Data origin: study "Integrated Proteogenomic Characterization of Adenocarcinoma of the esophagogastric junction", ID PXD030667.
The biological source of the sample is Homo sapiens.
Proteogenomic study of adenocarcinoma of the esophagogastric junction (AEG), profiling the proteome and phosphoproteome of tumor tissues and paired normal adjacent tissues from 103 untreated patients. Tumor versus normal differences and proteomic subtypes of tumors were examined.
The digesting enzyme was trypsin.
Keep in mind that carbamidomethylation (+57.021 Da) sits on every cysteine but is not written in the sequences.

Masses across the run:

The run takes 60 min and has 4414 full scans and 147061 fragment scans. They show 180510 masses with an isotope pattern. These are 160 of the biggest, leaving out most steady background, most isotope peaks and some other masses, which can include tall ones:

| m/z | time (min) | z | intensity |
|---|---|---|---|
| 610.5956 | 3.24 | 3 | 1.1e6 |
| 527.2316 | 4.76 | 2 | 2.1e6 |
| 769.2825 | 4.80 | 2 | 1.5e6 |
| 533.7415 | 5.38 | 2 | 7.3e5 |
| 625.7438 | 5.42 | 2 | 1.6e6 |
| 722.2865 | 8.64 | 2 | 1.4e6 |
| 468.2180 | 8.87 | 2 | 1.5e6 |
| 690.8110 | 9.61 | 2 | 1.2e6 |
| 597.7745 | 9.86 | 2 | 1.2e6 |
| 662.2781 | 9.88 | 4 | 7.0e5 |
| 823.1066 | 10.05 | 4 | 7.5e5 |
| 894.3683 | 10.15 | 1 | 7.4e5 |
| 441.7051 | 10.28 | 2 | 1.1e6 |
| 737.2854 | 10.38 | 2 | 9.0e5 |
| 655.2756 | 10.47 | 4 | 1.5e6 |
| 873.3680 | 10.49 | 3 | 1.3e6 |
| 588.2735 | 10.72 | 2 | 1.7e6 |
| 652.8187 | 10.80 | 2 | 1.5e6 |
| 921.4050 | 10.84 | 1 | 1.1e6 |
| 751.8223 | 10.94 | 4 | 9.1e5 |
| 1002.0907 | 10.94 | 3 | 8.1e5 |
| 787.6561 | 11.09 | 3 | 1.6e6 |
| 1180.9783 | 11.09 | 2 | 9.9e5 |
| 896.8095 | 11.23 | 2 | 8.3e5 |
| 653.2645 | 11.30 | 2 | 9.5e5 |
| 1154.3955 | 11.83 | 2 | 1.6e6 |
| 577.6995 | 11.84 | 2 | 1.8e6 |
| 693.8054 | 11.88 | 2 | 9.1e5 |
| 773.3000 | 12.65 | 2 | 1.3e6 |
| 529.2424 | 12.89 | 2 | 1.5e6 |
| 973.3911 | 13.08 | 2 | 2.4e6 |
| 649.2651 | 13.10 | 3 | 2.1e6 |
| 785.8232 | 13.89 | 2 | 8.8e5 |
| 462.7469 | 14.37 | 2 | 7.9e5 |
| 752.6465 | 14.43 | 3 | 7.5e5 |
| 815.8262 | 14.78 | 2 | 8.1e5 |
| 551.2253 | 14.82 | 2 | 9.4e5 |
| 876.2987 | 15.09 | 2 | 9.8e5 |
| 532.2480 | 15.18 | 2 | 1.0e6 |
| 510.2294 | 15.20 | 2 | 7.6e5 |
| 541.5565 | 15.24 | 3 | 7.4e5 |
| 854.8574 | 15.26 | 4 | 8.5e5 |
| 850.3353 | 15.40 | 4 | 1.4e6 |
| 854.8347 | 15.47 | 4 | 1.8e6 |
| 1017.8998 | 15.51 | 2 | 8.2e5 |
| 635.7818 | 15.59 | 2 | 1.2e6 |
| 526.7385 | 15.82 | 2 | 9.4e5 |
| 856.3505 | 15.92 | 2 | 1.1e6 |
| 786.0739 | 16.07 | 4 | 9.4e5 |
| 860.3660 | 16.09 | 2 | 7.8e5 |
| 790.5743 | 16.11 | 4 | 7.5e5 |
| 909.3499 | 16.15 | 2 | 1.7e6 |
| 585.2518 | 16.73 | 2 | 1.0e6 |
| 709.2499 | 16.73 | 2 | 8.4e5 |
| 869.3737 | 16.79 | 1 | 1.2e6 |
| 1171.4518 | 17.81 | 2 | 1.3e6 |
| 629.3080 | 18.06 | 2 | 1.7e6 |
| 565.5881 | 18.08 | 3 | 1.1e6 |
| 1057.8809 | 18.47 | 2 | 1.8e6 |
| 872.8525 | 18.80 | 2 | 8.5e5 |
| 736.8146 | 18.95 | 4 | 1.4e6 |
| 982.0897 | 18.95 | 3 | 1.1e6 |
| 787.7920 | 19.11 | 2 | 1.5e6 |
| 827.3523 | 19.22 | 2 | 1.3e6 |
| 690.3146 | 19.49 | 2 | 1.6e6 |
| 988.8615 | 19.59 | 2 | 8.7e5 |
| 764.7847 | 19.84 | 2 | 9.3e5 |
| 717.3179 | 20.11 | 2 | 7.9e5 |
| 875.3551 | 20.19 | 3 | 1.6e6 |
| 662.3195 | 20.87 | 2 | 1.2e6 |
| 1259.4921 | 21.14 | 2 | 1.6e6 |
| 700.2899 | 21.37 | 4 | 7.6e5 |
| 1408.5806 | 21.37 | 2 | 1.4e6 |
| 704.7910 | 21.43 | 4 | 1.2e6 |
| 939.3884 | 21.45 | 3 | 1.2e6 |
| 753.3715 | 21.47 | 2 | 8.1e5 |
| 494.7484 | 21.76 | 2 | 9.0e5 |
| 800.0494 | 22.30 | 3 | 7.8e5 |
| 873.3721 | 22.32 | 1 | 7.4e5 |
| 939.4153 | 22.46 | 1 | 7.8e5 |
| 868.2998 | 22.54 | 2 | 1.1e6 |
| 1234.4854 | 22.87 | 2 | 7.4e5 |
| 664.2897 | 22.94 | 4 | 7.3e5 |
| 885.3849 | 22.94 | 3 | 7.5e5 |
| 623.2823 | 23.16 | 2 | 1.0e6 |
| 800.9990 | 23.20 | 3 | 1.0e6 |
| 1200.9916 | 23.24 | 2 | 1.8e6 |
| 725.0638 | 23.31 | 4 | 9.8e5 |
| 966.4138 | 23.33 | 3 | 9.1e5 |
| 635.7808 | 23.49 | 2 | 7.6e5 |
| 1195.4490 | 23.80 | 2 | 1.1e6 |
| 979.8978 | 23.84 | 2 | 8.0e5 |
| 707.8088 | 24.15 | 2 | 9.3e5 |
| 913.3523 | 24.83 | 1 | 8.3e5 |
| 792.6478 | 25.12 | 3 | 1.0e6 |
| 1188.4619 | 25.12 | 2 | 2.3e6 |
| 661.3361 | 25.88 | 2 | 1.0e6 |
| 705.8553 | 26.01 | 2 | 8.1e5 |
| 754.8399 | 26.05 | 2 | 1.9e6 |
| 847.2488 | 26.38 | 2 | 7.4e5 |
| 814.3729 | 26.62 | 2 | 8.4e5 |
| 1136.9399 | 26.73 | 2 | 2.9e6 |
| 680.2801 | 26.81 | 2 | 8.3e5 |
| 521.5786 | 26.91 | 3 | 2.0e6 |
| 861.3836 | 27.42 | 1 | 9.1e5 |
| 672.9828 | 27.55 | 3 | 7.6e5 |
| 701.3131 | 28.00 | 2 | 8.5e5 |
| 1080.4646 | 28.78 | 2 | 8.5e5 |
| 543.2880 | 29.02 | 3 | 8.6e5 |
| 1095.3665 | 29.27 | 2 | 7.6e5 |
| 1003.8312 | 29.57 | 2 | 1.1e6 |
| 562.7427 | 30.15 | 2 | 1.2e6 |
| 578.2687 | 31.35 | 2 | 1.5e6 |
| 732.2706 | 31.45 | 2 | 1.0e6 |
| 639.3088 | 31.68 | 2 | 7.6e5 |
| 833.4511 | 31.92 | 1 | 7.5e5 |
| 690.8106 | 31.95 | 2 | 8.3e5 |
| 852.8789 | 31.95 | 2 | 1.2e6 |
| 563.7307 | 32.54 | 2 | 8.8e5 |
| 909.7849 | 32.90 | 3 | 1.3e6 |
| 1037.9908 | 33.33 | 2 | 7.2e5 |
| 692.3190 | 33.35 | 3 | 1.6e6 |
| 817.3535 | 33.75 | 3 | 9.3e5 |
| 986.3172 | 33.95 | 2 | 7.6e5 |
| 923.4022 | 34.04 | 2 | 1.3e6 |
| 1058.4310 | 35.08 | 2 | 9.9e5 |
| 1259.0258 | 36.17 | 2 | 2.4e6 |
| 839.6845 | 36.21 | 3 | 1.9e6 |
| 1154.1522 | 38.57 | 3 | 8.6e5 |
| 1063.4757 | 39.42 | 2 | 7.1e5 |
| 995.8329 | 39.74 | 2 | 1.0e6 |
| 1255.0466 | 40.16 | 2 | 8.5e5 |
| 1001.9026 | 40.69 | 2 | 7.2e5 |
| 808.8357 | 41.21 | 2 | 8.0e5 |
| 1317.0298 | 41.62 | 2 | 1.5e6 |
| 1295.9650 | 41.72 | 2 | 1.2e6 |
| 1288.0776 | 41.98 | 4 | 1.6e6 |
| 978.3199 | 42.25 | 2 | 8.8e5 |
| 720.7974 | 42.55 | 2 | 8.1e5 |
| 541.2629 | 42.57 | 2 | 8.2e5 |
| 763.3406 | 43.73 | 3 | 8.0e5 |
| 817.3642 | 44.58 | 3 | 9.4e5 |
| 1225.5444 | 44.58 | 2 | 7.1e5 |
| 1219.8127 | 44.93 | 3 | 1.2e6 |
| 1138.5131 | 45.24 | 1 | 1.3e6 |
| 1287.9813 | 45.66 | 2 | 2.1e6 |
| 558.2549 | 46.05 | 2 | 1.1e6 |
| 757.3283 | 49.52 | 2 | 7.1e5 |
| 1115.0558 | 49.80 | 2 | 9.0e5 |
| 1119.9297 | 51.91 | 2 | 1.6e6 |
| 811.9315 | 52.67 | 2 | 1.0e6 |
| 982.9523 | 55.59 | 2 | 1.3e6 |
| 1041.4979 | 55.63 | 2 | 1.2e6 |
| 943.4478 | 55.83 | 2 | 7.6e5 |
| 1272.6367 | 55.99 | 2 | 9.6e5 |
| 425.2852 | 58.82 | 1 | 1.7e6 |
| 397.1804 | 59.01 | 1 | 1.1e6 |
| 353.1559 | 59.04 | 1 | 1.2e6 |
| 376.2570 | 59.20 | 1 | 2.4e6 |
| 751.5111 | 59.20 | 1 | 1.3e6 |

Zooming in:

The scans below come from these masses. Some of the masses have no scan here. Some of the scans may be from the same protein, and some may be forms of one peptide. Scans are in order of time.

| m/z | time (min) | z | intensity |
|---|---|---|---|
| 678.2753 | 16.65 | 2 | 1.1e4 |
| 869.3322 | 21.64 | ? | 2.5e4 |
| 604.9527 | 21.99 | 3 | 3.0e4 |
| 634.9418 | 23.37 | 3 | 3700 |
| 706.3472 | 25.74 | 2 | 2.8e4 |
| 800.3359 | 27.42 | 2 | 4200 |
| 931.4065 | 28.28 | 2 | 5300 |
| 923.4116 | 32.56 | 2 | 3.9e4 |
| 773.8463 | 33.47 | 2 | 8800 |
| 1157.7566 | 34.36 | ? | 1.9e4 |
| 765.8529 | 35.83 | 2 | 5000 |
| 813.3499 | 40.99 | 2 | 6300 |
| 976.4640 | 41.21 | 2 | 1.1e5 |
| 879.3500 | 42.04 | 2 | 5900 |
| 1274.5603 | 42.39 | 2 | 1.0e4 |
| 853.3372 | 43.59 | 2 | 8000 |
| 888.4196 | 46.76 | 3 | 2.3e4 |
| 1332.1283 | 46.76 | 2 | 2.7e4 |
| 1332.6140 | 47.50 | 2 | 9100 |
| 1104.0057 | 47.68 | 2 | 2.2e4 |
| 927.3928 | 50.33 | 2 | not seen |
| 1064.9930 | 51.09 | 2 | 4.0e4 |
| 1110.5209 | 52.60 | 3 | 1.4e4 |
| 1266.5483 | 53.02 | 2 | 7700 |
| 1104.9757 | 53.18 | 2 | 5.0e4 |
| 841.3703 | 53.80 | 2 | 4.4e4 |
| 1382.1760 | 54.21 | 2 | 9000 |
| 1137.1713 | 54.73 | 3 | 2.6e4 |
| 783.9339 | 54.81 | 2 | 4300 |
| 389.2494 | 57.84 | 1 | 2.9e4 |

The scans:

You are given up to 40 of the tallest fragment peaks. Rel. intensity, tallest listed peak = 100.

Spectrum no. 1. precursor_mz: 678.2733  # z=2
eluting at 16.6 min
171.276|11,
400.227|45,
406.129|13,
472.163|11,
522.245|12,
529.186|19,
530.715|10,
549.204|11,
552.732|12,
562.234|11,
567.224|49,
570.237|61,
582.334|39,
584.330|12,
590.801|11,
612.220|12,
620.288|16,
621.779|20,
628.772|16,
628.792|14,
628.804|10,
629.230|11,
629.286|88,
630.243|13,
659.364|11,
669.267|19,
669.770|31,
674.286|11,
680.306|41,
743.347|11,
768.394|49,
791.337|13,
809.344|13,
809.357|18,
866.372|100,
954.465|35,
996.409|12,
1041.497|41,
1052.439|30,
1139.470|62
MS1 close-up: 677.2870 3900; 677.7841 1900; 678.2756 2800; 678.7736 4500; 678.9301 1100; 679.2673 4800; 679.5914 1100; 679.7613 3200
Sequences that fit:
- SESGEGEIS(+79.97)PQR - confident, 99%
Peak identities:
400.227  y3
567.224  y4
680.306  y5
809.357  y6
866.372  y7
1052.439  y9
1139.470  y10
570.237  y10^2+
582.334  y5-H3PO4
791.337  y6-H2O
768.394  y7-H3PO4
954.465  y9-H3PO4
1041.497  y10-H3PO4
472.163  b5-H2O
529.186  b6-H2O
629.286  precursor-H3PO4^2+
669.267  precursor-H2O^2+
669.770  precursor-NH3^2+

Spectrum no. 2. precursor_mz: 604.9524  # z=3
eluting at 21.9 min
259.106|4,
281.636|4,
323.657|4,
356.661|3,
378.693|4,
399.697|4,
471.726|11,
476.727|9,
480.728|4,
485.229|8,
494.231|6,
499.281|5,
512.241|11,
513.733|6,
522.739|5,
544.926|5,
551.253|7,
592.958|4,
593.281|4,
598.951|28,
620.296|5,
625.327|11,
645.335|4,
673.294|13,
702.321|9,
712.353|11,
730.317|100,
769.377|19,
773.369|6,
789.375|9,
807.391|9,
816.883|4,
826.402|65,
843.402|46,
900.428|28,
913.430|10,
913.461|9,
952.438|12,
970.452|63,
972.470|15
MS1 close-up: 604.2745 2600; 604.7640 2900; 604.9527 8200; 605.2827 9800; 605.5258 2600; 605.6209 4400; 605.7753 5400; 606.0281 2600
Sequences that fit: no peptide assigned

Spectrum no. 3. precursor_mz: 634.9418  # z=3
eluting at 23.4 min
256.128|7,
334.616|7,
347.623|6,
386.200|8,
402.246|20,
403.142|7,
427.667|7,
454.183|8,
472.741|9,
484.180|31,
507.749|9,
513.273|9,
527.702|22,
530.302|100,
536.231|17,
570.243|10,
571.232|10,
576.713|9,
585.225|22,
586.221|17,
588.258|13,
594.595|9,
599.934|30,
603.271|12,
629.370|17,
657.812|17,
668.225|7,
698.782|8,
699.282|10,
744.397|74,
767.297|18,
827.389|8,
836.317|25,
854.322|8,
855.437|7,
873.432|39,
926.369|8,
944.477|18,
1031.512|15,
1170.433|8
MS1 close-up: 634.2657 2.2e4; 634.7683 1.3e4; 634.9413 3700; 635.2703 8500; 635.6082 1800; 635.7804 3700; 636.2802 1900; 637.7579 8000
Sequences that fit:
- GSKSMS(+79.97)DVSAEDVQNLR - likely, 70%
- GSKS(+79.97)MSDVSAEDVQNLR - unlikely, 20%
- GS(+79.97)KSMSDVSAEDVQNLR - unlikely, 10%
Peak identities for the first candidate:
402.246  y3
530.302  y4
629.370  y5
744.397  y6
873.432  y7
944.477  y8
472.741  y8^2+
1031.512  y9
513.273  y4-NH3
507.749  y9-NH3^2+
657.812  y12-H3PO4^2+
256.128  b3-NH3
403.142  int(SAED)

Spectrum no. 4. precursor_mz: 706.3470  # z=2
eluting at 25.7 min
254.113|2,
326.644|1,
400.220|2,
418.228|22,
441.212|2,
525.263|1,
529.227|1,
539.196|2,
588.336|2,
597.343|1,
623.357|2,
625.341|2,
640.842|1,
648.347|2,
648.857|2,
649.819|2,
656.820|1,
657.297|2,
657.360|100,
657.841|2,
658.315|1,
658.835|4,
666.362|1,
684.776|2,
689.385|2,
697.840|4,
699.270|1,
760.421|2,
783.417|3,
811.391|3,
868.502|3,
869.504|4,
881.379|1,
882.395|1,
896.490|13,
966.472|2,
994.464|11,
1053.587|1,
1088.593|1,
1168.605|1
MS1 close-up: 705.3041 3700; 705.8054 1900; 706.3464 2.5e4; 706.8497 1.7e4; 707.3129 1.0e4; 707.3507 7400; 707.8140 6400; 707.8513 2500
Sequences that fit:
- S(+79.97)RTNLATGIPSSK - confident, 98%
Peak identities:
418.228  y4
588.336  y6
689.385  y7
760.421  y8
1088.593  y11
539.196  b4
881.379  b8
994.464  b9
400.220  y4-H2O
441.212  b4-H3PO4
625.341  b6-H3PO4
783.417  b8-H3PO4
896.490  b9-H3PO4
966.472  a9
657.360  precursor-H3PO4^2+
697.840  precursor-NH3^2+

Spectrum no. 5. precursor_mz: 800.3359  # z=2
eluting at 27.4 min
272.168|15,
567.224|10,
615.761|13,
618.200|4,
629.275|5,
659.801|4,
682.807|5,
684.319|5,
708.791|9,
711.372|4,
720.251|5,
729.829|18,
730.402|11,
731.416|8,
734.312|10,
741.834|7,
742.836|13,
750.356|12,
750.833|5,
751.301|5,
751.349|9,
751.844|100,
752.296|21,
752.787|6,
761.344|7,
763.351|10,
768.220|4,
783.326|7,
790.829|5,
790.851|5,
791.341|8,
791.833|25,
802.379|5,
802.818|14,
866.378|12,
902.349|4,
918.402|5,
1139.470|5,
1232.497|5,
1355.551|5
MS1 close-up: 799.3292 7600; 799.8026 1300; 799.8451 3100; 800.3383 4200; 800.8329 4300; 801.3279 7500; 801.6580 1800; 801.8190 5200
Compared with scan 1, this peptide measures about 244.13 Da heavier. Shared peaks include that scan's y4, y7 and y10.
Sequences that fit:
- LMSESGEGEIS(+79.97)PQR - likely, 80%
Peak identities:
567.224  y4
866.378  y7
1139.470  y10
1355.551  y12
734.312  b7
711.372  y6-H3PO4
902.349  b9-H2O
751.349  precursor-H3PO4^2+
791.341  precursor-H2O^2+
791.833  precursor-NH3^2+

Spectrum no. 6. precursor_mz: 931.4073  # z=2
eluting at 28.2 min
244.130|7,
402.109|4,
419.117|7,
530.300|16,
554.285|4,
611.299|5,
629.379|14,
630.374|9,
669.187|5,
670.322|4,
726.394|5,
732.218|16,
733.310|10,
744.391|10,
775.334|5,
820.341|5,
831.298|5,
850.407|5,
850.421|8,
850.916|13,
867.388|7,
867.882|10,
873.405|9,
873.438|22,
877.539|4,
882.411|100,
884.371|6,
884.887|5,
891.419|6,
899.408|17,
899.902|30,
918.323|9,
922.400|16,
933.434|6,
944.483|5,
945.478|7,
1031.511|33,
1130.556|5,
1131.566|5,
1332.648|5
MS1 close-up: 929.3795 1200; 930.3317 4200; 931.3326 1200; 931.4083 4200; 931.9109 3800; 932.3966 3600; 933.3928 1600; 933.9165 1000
Sequences that fit:
- SKS(+79.97)M(+15.99)SDVSAEDVQNLR - possible, 55%
- S(+79.97)KSM(+15.99)SDVSAEDVQNLR - unlikely, 35%
- SKSM(+15.99)S(+79.97)DVSAEDVQNLR - unlikely, 10%
Peak identities for the first candidate:
530.300  y4
629.379  y5
744.391  y6
873.438  y7
944.483  y8
1031.511  y9
1332.648  y12
732.218  b6
831.298  b7
918.323  b8
726.394  y6-H2O
733.310  b7-H3PO4
820.341  b8-H3PO4
882.411  precursor-H3PO4^2+
899.408  precursor-CH4SO^2+
922.400  precursor-H2O^2+
899.902  precursor-CH4SO^2+ isotope

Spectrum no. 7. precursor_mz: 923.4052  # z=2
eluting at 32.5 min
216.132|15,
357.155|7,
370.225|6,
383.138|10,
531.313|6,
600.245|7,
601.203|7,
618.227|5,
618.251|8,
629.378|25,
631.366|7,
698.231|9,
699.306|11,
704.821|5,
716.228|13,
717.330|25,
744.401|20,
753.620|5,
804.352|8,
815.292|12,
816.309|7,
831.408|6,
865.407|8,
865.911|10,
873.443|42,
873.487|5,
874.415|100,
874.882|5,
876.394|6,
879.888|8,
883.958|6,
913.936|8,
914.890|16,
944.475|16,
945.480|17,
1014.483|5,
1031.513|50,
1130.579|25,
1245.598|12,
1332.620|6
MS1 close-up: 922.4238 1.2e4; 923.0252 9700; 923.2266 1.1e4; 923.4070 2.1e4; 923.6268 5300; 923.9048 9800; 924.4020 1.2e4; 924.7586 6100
Sequences that fit:
- SKS(+79.97)MSDVSAEDVQNLR - probable, 95%
Peak identities:
629.378  y5
744.401  y6
873.443  y7
944.475  y8
1031.513  y9
1130.579  y10
1245.598  y11
1332.620  y12
879.888  y15^2+
216.132  b2
383.138  b3
601.203  b5
716.228  b6
815.292  b7
1014.483  y9-NH3
618.251  b6-H3PO4
698.231  b6-H2O
717.330  b7-H3PO4
804.352  b8-H3PO4
874.415  precursor-H3PO4^2+
914.890  precursor-NH3^2+
945.480  y8 isotope

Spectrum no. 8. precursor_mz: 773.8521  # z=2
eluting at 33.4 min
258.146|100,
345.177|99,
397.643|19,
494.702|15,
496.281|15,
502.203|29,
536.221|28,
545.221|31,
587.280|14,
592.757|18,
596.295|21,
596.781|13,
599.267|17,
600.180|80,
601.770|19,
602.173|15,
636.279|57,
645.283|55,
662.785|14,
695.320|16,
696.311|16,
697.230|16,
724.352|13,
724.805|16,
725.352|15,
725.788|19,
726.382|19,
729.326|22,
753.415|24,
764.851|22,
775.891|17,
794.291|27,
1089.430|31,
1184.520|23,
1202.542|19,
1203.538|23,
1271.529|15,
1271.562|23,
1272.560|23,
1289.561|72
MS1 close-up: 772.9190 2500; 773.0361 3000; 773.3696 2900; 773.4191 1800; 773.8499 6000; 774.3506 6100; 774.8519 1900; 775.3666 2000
Sequences that fit:
- M(+15.99)DRT(+79.97)PPPPTLSPAA - confident, 99%
Peak identities:
258.146  y3
345.177  y4
753.415  y8
600.180  b4
697.230  b5
794.291  b6
494.702  b8^2+
1089.430  b9
545.221  b9^2+
1202.542  b10
601.770  b10^2+
1289.561  b11
645.283  b11^2+
729.326  b13^2+
502.203  b4-H3PO4
599.267  b5-H3PO4
696.311  b6-H3PO4
536.221  b9-H2O^2+
1184.520  b10-H2O
592.757  b10-H2O^2+
1271.562  b11-H2O
596.295  b11-H3PO4^2+
636.279  b11-H2O^2+
764.851  precursor-H2O^2+
1203.538  b10 isotope
1272.560  b11-H2O isotope

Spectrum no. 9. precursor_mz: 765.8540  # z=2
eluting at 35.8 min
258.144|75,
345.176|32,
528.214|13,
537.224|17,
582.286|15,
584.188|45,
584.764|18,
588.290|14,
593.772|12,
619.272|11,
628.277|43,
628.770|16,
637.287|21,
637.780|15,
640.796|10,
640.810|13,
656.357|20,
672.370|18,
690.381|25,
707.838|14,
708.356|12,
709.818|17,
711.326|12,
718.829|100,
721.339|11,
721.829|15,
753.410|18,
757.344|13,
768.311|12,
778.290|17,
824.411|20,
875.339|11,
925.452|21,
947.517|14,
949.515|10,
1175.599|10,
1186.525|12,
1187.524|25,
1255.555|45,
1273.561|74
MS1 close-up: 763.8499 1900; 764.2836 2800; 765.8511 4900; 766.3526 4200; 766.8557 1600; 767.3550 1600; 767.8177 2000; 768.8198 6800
Against scan 8, the neutral mass is about 16.00 Da lighter. The peaks in common include scan 8's y3, y4 and y8. Shifted by that mass, divided by the ion's charge: scan 8's b4 to 584.188, b6 to 778.290, b9^2+ to 537.224, b10 to 1186.525, b10^2+ to 593.772.
Sequences that fit:
- MDRT(+79.97)PPPPTLSPAA - confident, 99%
Peak identities:
258.144  y3
345.176  y4
656.357  y7
753.410  y8
947.517  y10
584.188  b4
778.290  b6
875.339  b7
537.224  b9^2+
1186.525  b10
593.772  b10^2+
1273.561  b11
637.287  b11^2+
721.339  b13^2+
528.214  b9-H2O^2+
584.764  b10-H2O^2+
1175.599  b11-H3PO4
1255.555  b11-H2O
588.290  b11-H3PO4^2+
628.277  b11-H2O^2+
628.770  b11-NH3^2+
757.344  precursor-NH3^2+

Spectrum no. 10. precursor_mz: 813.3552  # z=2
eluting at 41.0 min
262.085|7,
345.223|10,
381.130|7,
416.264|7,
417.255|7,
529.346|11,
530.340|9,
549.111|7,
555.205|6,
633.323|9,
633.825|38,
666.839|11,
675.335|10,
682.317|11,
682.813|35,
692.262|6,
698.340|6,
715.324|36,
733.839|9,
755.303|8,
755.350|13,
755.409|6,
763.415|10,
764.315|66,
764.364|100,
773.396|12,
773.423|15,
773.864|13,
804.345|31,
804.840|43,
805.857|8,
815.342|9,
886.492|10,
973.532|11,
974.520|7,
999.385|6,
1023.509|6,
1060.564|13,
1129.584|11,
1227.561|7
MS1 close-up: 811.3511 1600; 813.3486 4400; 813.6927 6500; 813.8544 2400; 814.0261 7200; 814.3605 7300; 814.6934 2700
Sequences that fit:
- CTHS(+79.97)SSIEDLALGR - probable, 95%
Peak identities:
345.223  y3
416.264  y4
529.346  y5
886.492  y8
973.532  y9
1060.564  y10
1227.561  y11
682.813  y12^2+
262.085  b2
755.409  y7-H2O
1129.584  y11-H3PO4
633.825  y12-H3PO4^2+
381.130  b3-H2O
999.385  b9-H3PO4
764.364  precursor-H3PO4^2+
804.345  precursor-H2O^2+
804.840  precursor-NH3^2+

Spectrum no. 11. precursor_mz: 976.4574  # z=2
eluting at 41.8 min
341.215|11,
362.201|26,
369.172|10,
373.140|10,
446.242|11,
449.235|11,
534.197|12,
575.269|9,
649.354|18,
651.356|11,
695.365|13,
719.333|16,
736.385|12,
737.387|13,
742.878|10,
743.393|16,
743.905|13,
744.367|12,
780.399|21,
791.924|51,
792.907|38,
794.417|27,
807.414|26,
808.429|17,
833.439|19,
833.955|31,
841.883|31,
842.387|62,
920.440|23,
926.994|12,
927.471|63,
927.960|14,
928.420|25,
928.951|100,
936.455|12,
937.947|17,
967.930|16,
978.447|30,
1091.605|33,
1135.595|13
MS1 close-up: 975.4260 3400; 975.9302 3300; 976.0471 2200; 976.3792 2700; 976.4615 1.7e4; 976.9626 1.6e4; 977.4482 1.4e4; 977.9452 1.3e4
Sequences that fit:
- TPAPS(+79.97)PDASQLASSLSSQK - probable, 90%
Peak identities:
362.201  y3
449.235  y4
649.354  y6
736.385  y7
807.414  y8
1135.595  y11
841.883  y16^2+
534.197  b5
744.367  y15-H3PO4^2+
792.907  y16-H3PO4^2+
719.333  b8-H3PO4
927.471  precursor-H3PO4^2+
967.930  precursor-NH3^2+
842.387  y16^2+ isotope

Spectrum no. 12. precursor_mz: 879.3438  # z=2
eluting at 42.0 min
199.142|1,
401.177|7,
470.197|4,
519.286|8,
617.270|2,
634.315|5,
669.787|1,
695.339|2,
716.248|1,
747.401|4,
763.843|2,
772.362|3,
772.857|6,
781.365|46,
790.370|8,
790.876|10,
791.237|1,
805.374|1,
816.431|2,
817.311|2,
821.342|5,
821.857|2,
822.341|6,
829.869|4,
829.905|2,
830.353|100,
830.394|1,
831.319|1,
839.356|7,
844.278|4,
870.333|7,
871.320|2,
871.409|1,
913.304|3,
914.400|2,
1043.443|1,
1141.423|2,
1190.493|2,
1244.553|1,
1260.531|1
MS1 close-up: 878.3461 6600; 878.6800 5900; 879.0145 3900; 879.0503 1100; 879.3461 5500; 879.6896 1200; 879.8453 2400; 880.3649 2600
Sequences that fit:
- REDS(+79.97)FES(+79.97)LDSLGSR - confident, 99%
Peak identities:
519.286  y5
634.315  y6
747.401  y7
914.400  y8
1043.443  y9
1190.493  y10
401.177  b3
844.278  b6
816.431  y8-H3PO4
470.197  b4-H3PO4
617.270  b5-H3PO4
913.304  b7-H3PO4
1141.423  b9-H3PO4
830.353  precursor-H3PO4^2+
870.333  precursor-H2O^2+

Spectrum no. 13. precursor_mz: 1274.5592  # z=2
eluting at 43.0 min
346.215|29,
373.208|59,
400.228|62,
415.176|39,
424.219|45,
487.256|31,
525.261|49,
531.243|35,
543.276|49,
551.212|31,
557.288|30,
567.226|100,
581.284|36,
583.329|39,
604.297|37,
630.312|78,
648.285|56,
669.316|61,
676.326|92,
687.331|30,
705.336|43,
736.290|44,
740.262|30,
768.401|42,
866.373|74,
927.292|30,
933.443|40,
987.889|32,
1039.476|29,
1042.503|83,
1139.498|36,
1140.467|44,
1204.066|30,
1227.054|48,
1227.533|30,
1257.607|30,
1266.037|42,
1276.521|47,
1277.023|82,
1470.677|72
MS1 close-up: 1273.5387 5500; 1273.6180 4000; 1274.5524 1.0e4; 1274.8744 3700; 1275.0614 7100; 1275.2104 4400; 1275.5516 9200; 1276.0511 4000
Relative to scan 1, this peptide measures about 1192.57 Da heavier. The peaks in common include that scan's y3, y4 and y7.
Sequences that fit:
- ATLSSTSGLDLM(+15.99)SESGEGEIS(+79.97)PQR - probable, 90%
Peak identities:
400.228  y3
567.226  y4
866.373  y7
373.208  b4
705.336  b8
933.443  b10
768.401  y7-H3PO4
543.276  b6-H2O
630.312  b7-H2O
687.331  b8-H2O
1266.037  precursor-NH3^2+

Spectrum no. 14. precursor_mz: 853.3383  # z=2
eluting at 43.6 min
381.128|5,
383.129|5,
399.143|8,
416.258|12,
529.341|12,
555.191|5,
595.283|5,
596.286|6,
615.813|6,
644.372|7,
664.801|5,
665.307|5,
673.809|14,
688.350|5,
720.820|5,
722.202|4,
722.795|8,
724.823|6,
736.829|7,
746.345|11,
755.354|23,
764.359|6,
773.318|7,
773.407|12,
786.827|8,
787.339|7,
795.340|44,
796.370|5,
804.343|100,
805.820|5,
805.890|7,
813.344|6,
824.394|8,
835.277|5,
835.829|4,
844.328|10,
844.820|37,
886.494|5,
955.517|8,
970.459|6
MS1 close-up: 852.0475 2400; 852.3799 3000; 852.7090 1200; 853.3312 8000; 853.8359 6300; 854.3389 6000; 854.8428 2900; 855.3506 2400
Relative to scan 10, this peptide measures about 79.97 Da heavier. The peaks in common include that scan's y4, y5 and y8. Shifted by that mass, divided by the ion's charge: that scan's y12^2+ to 722.795.
Sequences that fit:
- CTHSS(+79.97)S(+79.97)IEDLALGR - possible, 60%
- CTHS(+79.97)SS(+79.97)IEDLALGR - unlikely, 35%
- CTHS(+79.97)S(+79.97)SIEDLALGR - unlikely, 5%
Peak identities for the first candidate:
416.258  y4
529.341  y5
644.372  y6
773.407  y7
886.494  y8
722.795  y12^2+
773.318  y13^2+
399.143  b3
955.517  y9-H3PO4
673.809  y12-H3PO4^2+
381.128  b3-H2O
555.191  b5-H3PO4
722.202  b6-H3PO4
835.277  b7-H3PO4
804.343  precursor-H3PO4^2+
844.328  precursor-H2O^2+
844.820  precursor-NH3^2+

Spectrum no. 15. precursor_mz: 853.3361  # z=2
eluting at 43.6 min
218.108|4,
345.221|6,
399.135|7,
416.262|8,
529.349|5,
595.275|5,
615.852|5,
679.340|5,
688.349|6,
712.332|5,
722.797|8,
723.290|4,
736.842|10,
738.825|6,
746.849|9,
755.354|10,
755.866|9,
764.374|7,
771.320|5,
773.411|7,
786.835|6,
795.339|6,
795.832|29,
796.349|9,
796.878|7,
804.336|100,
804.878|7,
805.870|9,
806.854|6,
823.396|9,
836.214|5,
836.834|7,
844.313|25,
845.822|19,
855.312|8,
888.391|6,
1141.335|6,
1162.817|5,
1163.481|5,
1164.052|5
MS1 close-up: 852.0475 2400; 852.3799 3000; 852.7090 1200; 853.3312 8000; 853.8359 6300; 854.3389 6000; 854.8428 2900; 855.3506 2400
Sequences that fit:
- CTHS(+79.97)S(+79.97)SIEDLALGR - possible, 45%
- CTHSS(+79.97)S(+79.97)IEDLALGR - unlikely, 20%
- CTHS(+79.97)SS(+79.97)IEDLALGR - unlikely, 20%
Peak identities for the first candidate:
345.221  y3
416.262  y4
529.349  y5
773.411  y7
722.797  y12^2+
804.336  precursor-H3PO4^2+

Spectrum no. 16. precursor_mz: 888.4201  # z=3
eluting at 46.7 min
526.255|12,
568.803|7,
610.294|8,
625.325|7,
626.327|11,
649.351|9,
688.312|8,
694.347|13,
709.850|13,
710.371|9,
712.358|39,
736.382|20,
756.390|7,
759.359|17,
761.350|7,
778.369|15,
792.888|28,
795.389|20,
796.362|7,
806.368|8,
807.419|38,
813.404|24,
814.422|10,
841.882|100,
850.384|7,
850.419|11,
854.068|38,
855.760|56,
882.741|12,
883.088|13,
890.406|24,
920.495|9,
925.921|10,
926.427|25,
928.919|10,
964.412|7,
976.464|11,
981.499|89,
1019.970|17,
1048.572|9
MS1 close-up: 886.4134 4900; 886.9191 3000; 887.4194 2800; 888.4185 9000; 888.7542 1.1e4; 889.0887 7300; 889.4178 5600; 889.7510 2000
Relative to scan 11, this peptide measures about 711.34 Da heavier. The peaks in common include scan 11's y6, y7, y8 and y16^2+.
Sequences that fit:
- TPNNVVSTPAPS(+79.97)PDASQLASSLSSQK - possible, 50%
- TPNNVVSTPAPSPDAS(+79.97)QLASSLSSQK - unlikely, 35%
Peak identities for the first candidate:
649.351  y6
736.382  y7
807.419  y8
920.495  y9
1048.572  y10
709.850  y14^2+
841.882  y16^2+
925.921  y18^2+
976.464  y19^2+
1019.970  y20^2+
526.255  b5
625.325  b6
712.358  b7
813.404  b8
981.499  b10
792.888  y16-H3PO4^2+
694.347  b7-H2O
795.389  b8-H2O
855.760  precursor-H3PO4^3+
882.741  precursor-NH3^3+

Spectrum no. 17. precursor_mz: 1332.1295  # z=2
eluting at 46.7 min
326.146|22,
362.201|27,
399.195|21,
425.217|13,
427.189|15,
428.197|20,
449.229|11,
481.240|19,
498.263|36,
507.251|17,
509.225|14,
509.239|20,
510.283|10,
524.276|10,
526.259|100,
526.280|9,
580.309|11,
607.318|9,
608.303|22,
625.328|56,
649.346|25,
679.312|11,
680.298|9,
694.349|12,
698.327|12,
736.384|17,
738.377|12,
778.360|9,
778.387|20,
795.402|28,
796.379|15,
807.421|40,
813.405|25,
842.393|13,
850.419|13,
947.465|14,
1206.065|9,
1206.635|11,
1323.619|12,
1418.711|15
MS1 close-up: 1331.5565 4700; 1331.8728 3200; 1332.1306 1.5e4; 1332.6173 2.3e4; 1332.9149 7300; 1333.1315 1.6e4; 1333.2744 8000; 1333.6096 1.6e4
Relative to scan 11, the neutral mass is about 711.34 Da heavier. The peaks in common include scan 11's y3, y4, y6, y7 and y8.
Sequences that fit:
- TPNNVVSTPAPS(+79.97)PDASQLASSLSSQK - probable, 90%
Peak identities:
362.201  y3
449.229  y4
649.346  y6
736.384  y7
807.421  y8
1206.635  y12
1418.711  y14
427.189  b4
526.259  b5
625.328  b6
813.405  b8
509.239  b5-NH3
607.318  b6-H2O
608.303  b6-NH3
694.349  b7-H2O
795.402  b8-H2O
796.379  b8-NH3
399.195  a4
498.263  a5
1323.619  precursor-NH3^2+
326.146  int(PNN)

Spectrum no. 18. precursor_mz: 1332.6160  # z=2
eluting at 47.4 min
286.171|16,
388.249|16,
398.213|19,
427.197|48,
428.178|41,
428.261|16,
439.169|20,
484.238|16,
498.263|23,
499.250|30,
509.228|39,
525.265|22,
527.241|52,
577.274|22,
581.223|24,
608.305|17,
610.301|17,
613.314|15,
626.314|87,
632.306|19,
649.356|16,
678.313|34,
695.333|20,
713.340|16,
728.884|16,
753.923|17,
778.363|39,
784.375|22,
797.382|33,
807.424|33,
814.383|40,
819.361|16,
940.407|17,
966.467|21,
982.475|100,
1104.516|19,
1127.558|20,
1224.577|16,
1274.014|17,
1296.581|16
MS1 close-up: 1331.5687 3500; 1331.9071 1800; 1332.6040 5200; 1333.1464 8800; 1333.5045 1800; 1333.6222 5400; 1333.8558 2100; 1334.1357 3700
Sequences that fit:
- TPNN(+0.98)VVS(+79.97)TPAPSPDASQLASSLSSQK - unlikely, 25%
- TPN(+0.98)NVVS(+79.97)TPAPSPDASQLASSLSSQK - unlikely, 15%
Peak identities for the first candidate:
649.356  y6
807.424  y8
428.178  b4
527.241  b5
626.314  b6
1127.558  y23-H3PO4^2+
1224.577  y24-H2O^2+
509.228  b5-H2O
608.305  b6-H2O
695.333  b7-H3PO4
499.250  a5
525.265  int(PNN(+0.98)VV)

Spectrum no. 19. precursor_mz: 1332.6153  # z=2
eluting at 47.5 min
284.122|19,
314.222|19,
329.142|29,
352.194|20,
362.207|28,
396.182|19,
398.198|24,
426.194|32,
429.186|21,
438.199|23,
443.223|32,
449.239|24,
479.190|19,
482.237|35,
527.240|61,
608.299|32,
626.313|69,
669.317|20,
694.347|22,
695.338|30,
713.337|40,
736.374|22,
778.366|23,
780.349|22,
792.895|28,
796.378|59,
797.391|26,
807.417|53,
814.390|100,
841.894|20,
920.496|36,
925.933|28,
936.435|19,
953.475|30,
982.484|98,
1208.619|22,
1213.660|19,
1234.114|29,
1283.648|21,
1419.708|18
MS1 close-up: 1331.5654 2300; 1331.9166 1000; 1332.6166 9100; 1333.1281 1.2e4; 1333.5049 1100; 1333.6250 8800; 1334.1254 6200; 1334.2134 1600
Sequences that fit:
- TPNNVVSTPAPS(+79.97)PDASQLASSLSSQK selected as M+1 - unlikely, 30%
- TPNNVVSTPAPSPDAS(+79.97)QLASSLSSQK selected as M+1 - unlikely, 25%
- T(+79.97)PNN(+0.98)VVSTPAPSPDASQLASSLSSQK - unlikely, 15%
- T(+79.97)PN(+0.98)NVVSTPAPSPDASQLASSLSSQK - unlikely, 15%
Peak identities for the first candidate:
362.207  y3
449.239  y4
736.374  y7
807.417  y8
920.496  y9
841.894  y16^2+
925.933  y18^2+
792.895  y16-H3PO4^2+
608.299  b6-NH3
694.347  b7-H2O
695.338  b7-NH3
796.378  b8-NH3

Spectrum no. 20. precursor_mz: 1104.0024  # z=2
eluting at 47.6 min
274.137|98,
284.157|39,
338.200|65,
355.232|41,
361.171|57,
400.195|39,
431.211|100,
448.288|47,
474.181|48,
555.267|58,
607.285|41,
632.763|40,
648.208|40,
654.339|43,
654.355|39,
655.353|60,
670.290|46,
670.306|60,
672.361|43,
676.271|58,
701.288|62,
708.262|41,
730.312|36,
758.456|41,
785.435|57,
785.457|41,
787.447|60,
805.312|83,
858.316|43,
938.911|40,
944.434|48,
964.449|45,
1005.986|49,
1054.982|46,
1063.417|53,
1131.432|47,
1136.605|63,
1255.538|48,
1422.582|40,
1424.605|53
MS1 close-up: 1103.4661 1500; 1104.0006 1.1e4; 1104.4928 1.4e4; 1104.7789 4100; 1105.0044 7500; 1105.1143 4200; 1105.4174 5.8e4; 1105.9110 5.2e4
Sequences that fit:
- VTTEIQLPSQS(+79.97)PVEEQSPAS - likely, 75%
- VTTEIQLPS(+79.97)QSPVEEQSPAS - unlikely, 5%
Peak identities for the first candidate:
274.137  y3
361.171  y4
1422.582  y13
431.211  b4
672.361  b6
785.435  b7
284.157  b3-H2O
654.339  b6-H2O
355.232  int(IQL)
474.181  int(EEQS)
670.306  int(PVEEQS)
676.271  int(PSQS(+79.97)PV)

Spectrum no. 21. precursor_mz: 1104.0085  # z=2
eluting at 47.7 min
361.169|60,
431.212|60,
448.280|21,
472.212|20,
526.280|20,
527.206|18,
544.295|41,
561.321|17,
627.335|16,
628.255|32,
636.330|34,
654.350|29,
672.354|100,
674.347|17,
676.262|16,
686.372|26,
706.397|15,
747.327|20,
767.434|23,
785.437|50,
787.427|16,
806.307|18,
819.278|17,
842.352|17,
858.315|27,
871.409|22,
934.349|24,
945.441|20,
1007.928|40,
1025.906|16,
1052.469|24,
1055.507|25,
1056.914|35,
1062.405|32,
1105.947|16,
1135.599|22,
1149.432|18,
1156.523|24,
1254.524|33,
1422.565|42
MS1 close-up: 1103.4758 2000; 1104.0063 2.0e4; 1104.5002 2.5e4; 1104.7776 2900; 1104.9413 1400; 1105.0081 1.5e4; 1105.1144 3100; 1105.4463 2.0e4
Sequences that fit:
- VTTEIQLPSQS(+79.97)PVEEQSPAS - probable, 85%
Peak identities:
361.169  y4
1422.565  y13
431.212  b4
544.295  b5
672.354  b6
785.437  b7
526.280  b5-H2O
654.350  b6-H2O
767.434  b7-H2O
676.262  int(PSQS(+79.97)PV)

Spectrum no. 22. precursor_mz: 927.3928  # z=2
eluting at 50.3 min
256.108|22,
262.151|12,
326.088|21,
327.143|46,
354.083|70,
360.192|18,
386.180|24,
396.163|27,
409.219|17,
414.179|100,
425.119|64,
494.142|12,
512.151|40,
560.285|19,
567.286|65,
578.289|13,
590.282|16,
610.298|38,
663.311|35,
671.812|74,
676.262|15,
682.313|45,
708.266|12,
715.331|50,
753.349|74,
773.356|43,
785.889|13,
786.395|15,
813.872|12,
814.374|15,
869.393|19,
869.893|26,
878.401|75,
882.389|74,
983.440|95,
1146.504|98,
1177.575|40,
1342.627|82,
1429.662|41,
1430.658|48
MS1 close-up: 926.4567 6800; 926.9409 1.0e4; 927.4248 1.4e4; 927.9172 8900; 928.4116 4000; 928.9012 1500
Sequences that fit:
- S(+79.97)WASPVYTEADGTFSR - confident, 99%
Peak identities:
262.151  y2
409.219  y3
567.286  y5
682.313  y6
753.349  y7
882.389  y8
983.440  y9
1146.504  y10
1342.627  y12
671.812  y12^2+
1429.662  y13
715.331  y13^2+
354.083  b2
425.119  b3
512.151  b4
708.266  b6
663.311  y12-NH3^2+
256.108  b2-H3PO4
327.143  b3-H3PO4
414.179  b4-H3PO4
494.142  b4-H2O
610.298  b6-H3PO4
773.356  b7-H3PO4
326.088  a2
878.401  precursor-H3PO4^2+
360.192  int(PVY)
590.282  int(PVYTE)
1430.658  y13 isotope

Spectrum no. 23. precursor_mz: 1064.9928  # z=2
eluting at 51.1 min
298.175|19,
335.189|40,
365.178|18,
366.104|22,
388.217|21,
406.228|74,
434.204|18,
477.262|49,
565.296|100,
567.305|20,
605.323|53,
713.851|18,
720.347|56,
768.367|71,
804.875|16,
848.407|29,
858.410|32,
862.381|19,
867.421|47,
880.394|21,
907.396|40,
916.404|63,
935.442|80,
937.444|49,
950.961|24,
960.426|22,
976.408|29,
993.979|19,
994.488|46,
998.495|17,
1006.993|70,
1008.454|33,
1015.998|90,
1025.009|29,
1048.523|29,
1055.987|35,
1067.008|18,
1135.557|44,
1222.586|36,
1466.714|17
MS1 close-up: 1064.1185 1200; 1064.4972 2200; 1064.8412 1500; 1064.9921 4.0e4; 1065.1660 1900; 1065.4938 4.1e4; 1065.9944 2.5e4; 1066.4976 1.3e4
Sequences that fit:
- LPSPTS(+79.97)PFSSLSQDQAATSK - confident, 98%
Peak identities:
335.189  y3
406.228  y4
477.262  y5
605.323  y6
720.347  y7
848.407  y8
935.442  y9
1048.523  y10
1135.557  y11
1222.586  y12
1466.714  y14
916.404  y17^2+
1008.454  y19^2+
298.175  b3
907.396  b8
388.217  y4-H2O
768.367  y15-H3PO4^2+
867.421  y17-H3PO4^2+
565.296  b6-H3PO4
976.408  b9-H2O
1015.998  precursor-H3PO4^2+
1055.987  precursor-H2O^2+
366.104  int(PTS(+79.97))

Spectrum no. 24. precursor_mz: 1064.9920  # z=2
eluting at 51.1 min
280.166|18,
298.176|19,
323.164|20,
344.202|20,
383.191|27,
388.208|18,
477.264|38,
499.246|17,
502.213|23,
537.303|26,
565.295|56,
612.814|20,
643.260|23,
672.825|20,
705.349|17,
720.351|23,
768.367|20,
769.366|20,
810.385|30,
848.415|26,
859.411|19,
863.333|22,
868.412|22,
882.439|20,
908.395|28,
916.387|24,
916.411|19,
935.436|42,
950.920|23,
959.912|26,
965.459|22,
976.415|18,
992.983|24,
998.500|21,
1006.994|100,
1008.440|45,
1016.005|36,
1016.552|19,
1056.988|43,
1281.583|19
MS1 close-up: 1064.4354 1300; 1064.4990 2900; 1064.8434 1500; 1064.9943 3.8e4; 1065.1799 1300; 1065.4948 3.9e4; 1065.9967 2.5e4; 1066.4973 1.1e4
Same precursor as scan 23 and at about the same time. Recurring here: that scan's b3, y5, y7, y8, y9, y17^2+ and y19^2+.
Sequences that fit:
- LPSPTS(+79.97)PFSSLSQDQAATSK - likely, 75%
- LPSPTSPFS(+79.97)SLSQDQAATSK - unlikely, 5%
Peak identities for the first candidate:
477.264  y5
720.351  y7
848.415  y8
935.436  y9
916.411  y17^2+
959.912  y18^2+
1008.440  y19^2+
298.176  b3
1281.583  b12
768.367  y15-H3PO4^2+
950.920  y18-H2O^2+
280.166  b3-H2O
565.295  b6-H3PO4
976.415  b9-H2O
1016.005  precursor-H3PO4^2+
383.191  int(PSPT)

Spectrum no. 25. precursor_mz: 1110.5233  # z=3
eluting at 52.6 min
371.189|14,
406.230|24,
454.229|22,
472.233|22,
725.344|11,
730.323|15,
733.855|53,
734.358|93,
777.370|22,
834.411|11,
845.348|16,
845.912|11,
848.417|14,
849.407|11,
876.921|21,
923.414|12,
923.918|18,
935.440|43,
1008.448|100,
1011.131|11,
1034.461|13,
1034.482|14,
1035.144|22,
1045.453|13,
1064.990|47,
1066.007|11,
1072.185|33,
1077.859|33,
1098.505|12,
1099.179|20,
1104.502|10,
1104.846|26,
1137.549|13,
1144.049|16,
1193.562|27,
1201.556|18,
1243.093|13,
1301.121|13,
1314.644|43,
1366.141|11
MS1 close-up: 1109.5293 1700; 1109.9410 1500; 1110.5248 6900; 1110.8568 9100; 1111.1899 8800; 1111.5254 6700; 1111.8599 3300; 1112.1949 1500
Compared with scan 23, the neutral mass is about 1200.58 Da heavier. Recurring here: scan 23's y4, y8, y9 and y19^2+.
Sequences that fit:
- EVAATEEDVTRLPS(+79.97)PTSPFSSLSQDQAATSK - likely, 70%
- EVAATEEDVTRLPSPTS(+79.97)PFSSLSQDQAATSK - unlikely, 15%
Peak identities for the first candidate:
406.230  y4
848.417  y8
935.440  y9
733.855  y14^2+
777.370  y15^2+
1008.448  y19^2+
1064.990  y20^2+
1193.562  y22^2+
1243.093  y23^2+
1034.482  y29^3+
371.189  b4
472.233  b5
730.323  b7
845.348  b8
1045.453  b10
1201.556  b11
1314.644  b12
725.344  y14-NH3^2+
454.229  b5-H2O
923.414  b17-H2O^2+
1077.859  precursor-H3PO4^3+
1104.502  precursor-H2O^3+
1104.846  precursor-NH3^3+
734.358  y14^2+ isotope
923.918  b17-H2O^2+ isotope

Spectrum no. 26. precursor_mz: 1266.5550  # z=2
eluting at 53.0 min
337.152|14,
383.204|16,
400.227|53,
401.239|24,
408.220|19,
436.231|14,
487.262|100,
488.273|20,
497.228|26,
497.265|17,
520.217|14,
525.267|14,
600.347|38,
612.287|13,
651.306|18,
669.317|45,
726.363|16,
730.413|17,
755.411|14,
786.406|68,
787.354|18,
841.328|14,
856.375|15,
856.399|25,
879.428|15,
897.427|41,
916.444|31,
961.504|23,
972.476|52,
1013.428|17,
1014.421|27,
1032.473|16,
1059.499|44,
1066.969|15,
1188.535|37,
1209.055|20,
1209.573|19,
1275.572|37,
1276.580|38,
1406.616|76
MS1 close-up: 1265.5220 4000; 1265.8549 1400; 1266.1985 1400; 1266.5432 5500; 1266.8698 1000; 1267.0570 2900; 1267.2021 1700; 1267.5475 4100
Sequences that fit:
- ATLSSTS(+79.97)GLDLMSESGEGEISPQR - unlikely, 25%
- ATLSS(+79.97)TSGLDLMSESGEGEISPQR - unlikely, 20%
- ATLS(+79.97)STSGLDLMSESGEGEISPQR - unlikely, 20%
- ATLSST(+79.97)SGLDLMSESGEGEISPQR - unlikely, 10%
Peak identities for the first candidate:
400.227  y3
487.262  y4
600.347  y5
786.406  y7
972.476  y9
1059.499  y10
1188.535  y11
1275.572  y12
1406.616  y13
1013.428  b10
383.204  y3-NH3
897.427  y8-H2O
1276.580  y12 isotope

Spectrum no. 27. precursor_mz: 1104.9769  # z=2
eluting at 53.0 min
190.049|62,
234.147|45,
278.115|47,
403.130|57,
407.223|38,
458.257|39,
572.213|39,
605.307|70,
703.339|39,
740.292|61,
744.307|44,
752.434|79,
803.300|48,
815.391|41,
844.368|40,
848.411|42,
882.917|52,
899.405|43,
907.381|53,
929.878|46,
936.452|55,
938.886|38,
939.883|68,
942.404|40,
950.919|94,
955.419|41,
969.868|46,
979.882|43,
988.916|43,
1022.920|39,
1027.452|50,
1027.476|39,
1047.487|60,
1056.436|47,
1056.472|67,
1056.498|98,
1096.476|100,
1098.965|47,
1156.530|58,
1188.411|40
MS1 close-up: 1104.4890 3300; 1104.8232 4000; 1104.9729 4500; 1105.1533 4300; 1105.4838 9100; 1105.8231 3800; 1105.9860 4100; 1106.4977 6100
Sequences that fit: no confident match

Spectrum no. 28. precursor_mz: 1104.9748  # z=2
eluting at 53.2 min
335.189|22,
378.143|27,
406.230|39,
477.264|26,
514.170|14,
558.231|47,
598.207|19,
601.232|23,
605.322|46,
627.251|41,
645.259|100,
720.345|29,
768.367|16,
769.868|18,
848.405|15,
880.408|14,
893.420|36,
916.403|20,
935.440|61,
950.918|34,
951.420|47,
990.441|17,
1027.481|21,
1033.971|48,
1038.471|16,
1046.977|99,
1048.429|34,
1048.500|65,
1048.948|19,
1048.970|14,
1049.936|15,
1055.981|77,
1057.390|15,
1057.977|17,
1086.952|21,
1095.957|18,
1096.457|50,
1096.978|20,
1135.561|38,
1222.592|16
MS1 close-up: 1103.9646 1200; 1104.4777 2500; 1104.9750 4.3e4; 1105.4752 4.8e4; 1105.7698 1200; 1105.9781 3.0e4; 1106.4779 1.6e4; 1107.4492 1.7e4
Against scan 23, the neutral mass is about 79.96 Da heavier. Recurring here: that scan's y5, y6, y7, y8, y9, y11, y12 and y17^2+. Shifted by that mass, divided by the ion's charge: scan 23's b3 to 378.143, y19^2+ to 1048.429.
Sequences that fit:
- LPS(+79.97)PTS(+79.97)PFSSLSQDQAATSK - probable, 85%
- LPS(+79.97)PT(+79.97)SPFSSLSQDQAATSK - unlikely, 5%
Peak identities for the first candidate:
335.189  y3
406.230  y4
477.264  y5
605.322  y6
720.345  y7
848.405  y8
935.440  y9
1135.561  y11
1222.592  y12
916.403  y17^2+
1048.429  y19^2+
378.143  b3
768.367  y15-H3PO4^2+
950.918  y18-H3PO4^2+
558.231  b5-H2O
645.259  b6-H3PO4
1055.981  precursor-H3PO4^2+
1095.957  precursor-H2O^2+
1096.457  precursor-NH3^2+
951.420  y18-H3PO4^2+ isotope

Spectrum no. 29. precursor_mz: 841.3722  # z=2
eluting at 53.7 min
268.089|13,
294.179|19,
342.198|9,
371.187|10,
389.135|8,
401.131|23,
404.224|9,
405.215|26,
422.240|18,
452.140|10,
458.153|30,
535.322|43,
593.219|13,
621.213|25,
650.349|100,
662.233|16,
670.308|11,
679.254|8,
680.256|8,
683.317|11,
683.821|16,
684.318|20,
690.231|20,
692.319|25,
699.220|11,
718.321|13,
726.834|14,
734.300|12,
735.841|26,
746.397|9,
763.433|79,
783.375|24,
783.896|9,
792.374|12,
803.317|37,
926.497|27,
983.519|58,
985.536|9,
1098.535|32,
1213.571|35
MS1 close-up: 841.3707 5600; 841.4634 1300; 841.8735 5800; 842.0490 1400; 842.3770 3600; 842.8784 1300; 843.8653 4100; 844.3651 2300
Sequences that fit:
- LSS(+79.97)TDDGYIDLQFK - possible, 60%
- LS(+79.97)STDDGYIDLQFK - unlikely, 20%
- LSST(+79.97)DDGYIDLQFK - unlikely, 15%
Peak identities for the first candidate:
294.179  y2
422.240  y3
535.322  y4
650.349  y5
763.433  y6
926.497  y7
983.519  y8
1098.535  y9
1213.571  y10
699.220  b6
405.215  y3-NH3
692.319  y12-H3PO4^2+
735.841  y13-H3PO4^2+
371.187  b4-H3PO4
792.374  precursor-H3PO4^2+

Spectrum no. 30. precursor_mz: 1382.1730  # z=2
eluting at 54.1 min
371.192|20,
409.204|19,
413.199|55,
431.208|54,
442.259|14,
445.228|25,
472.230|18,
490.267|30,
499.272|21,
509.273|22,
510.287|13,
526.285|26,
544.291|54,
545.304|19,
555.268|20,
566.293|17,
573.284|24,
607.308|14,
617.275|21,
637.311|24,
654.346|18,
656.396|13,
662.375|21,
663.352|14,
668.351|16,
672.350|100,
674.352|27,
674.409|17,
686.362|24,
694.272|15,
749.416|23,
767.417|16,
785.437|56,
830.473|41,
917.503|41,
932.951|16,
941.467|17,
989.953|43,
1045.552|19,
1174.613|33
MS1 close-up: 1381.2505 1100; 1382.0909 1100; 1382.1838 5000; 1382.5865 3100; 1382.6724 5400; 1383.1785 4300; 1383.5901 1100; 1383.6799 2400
Compared with scan 21, this peptide measures about 556.33 Da heavier. The peaks in common include scan 21's b4, b5, b6 and b7. Moved by the same mass: scan 21's y4 to 917.503 (y9 here).
Sequences that fit:
- VTTEIQLPSQS(+79.97)PVEEQSPASLSSLR - likely, 75%
- VTTEIQLPS(+79.97)QSPVEEQSPASLSSLR - unlikely, 15%
Peak identities for the first candidate:
662.375  y6
830.473  y8
917.503  y9
1045.552  y10
1174.613  y11
989.953  y18^2+
431.208  b4
544.291  b5
672.350  b6
785.437  b7
413.199  b4-H2O
526.285  b5-H2O
654.346  b6-H2O
767.417  b7-H2O
371.192  int(EIQ)
445.228  int(TTEI)

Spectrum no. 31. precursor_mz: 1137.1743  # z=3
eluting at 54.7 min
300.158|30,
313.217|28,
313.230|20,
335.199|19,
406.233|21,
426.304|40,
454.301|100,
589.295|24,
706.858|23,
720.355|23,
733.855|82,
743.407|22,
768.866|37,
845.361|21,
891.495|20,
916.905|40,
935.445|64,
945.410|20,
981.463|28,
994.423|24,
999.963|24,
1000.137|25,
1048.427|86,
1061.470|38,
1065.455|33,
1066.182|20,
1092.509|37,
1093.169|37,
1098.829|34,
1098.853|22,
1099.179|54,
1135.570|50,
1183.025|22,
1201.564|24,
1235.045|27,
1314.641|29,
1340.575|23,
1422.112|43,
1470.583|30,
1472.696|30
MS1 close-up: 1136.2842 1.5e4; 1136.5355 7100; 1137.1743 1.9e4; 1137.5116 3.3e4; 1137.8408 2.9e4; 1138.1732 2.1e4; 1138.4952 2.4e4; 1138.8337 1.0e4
Relative to scan 28, the neutral mass is about 1200.57 Da heavier. Recurring here: scan 28's y4, y7, y9, y11 and y19^2+.
Sequences that fit:
- EVAATEEDVTRLPS(+79.97)PTS(+79.97)PFSSLSQDQAATSK - likely, 65%
- EVAATEEDVTRLPS(+79.97)PT(+79.97)SPFSSLSQDQAATSK - unlikely, 10%
- EVAATEEDVTRLPSPT(+79.97)S(+79.97)PFSSLSQDQAATSK - unlikely, 5%
Peak identities for the first candidate:
406.233  y4
720.355  y7
935.445  y9
1135.570  y11
733.855  y14^2+
1048.427  y19^2+
1183.025  y21^2+
1340.575  y24^2+
300.158  b3
845.361  b8
1201.564  b11
1314.641  b12

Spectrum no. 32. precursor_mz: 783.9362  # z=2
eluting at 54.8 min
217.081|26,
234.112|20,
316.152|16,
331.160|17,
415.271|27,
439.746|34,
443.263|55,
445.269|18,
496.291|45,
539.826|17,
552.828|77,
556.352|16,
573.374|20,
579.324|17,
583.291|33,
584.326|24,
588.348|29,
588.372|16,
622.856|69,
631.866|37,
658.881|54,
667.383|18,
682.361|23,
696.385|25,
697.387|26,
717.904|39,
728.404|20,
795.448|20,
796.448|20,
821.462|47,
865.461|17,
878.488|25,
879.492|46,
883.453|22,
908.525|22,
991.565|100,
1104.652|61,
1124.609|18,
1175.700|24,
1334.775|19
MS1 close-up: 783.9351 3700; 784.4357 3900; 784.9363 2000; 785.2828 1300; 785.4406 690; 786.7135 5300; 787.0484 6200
Sequences that fit: unassigned

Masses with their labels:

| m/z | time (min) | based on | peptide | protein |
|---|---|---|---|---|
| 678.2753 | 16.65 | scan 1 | SESGEGEIS(+79.97)PQR | LMO7 |
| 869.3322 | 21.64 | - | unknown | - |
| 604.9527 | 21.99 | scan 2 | unknown | - |
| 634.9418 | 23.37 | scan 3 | GSKSMS(+79.97)DVSAEDVQNLR (site uncertain) | LMO7 |
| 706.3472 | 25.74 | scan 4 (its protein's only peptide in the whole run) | S(+79.97)RTNLATGIPSSK | TMEM230 (rests on one peptide) |
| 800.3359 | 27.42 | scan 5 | LMSESGEGEIS(+79.97)PQR (uncertain) | LMO7, if the peptide is right |
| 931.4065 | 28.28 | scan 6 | SKS(+79.97)M(+15.99)SDVSAEDVQNLR (site uncertain) | LMO7 |
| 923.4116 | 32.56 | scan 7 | SKS(+79.97)MSDVSAEDVQNLR | LMO7 |
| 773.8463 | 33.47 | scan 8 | M(+15.99)DRT(+79.97)PPPPTLSPAA | PHC3 |
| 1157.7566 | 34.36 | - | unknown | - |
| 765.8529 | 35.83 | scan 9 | MDRT(+79.97)PPPPTLSPAA | PHC3 |
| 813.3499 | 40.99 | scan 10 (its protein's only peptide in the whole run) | CTHS(+79.97)SSIEDLALGR | C1GALT1 (rests on one peptide) |
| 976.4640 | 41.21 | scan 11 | TPAPS(+79.97)PDASQLASSLSSQK | LMO7 |
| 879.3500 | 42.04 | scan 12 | REDS(+79.97)FES(+79.97)LDSLGSR | LMO7 |
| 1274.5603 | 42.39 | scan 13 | ATLSSTSGLDLM(+15.99)SESGEGEIS(+79.97)PQR | LMO7 |
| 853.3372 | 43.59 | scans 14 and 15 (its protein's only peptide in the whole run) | CTHSS(+79.97)S(+79.97)IEDLALGR (site uncertain) | C1GALT1 (rests on one peptide) |
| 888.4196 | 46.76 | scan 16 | TPNNVVSTPAPS(+79.97)PDASQLASSLSSQK (site uncertain) | LMO7 |
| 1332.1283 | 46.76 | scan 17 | TPNNVVSTPAPS(+79.97)PDASQLASSLSSQK | LMO7 |
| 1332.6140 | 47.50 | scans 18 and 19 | TPNNVVSTPAPS(+79.97)PDASQLASSLSSQK selected as M+1 (modification uncertain) | LMO7 |
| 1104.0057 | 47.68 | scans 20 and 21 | VTTEIQLPSQS(+79.97)PVEEQSPAS | LMO7 |
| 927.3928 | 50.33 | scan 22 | S(+79.97)WASPVYTEADGTFSR | a variant or close relative of LMO7 |
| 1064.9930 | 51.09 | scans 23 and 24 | LPSPTS(+79.97)PFSSLSQDQAATSK | LMO7 |
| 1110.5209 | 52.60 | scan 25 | EVAATEEDVTRLPS(+79.97)PTSPFSSLSQDQAATSK (site uncertain) | LMO7 |
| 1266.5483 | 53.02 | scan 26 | ATLSSTS(+79.97)GLDLMSESGEGEISPQR (only a guess) | LMO7, if the peptide is right |
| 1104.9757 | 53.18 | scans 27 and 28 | LPS(+79.97)PTS(+79.97)PFSSLSQDQAATSK (site uncertain) | LMO7 |
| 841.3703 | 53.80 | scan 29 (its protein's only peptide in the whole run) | LSS(+79.97)TDDGYIDLQFK (site uncertain) | TMEM230 (rests on one peptide) |
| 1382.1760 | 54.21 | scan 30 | VTTEIQLPSQS(+79.97)PVEEQSPASLSSLR (site uncertain) | LMO7 |
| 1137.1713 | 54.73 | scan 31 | EVAATEEDVTRLPS(+79.97)PTS(+79.97)PFSSLSQDQAATSK (uncertain) | LMO7, if the peptide is right |
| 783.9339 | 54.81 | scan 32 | unknown | - |
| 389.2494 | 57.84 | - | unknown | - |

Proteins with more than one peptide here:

- Scans 1, 3, 6, 7, 11, 12, 13, 16, 17, 19, 21, 22, 23, 24, 25, 28 and 30: 12 peptides of LIM domain only protein 7 (LMO7, Q8WWI1) or of its close relatives. Scans 5, 18, 20, 26 and 31 may belong here too.
- Scans 4 and 29: 2 peptides of Transmembrane protein 230 (TMEM230, Q96A57). These scans cover residues 4-16 and 22-35 of its 120 residues.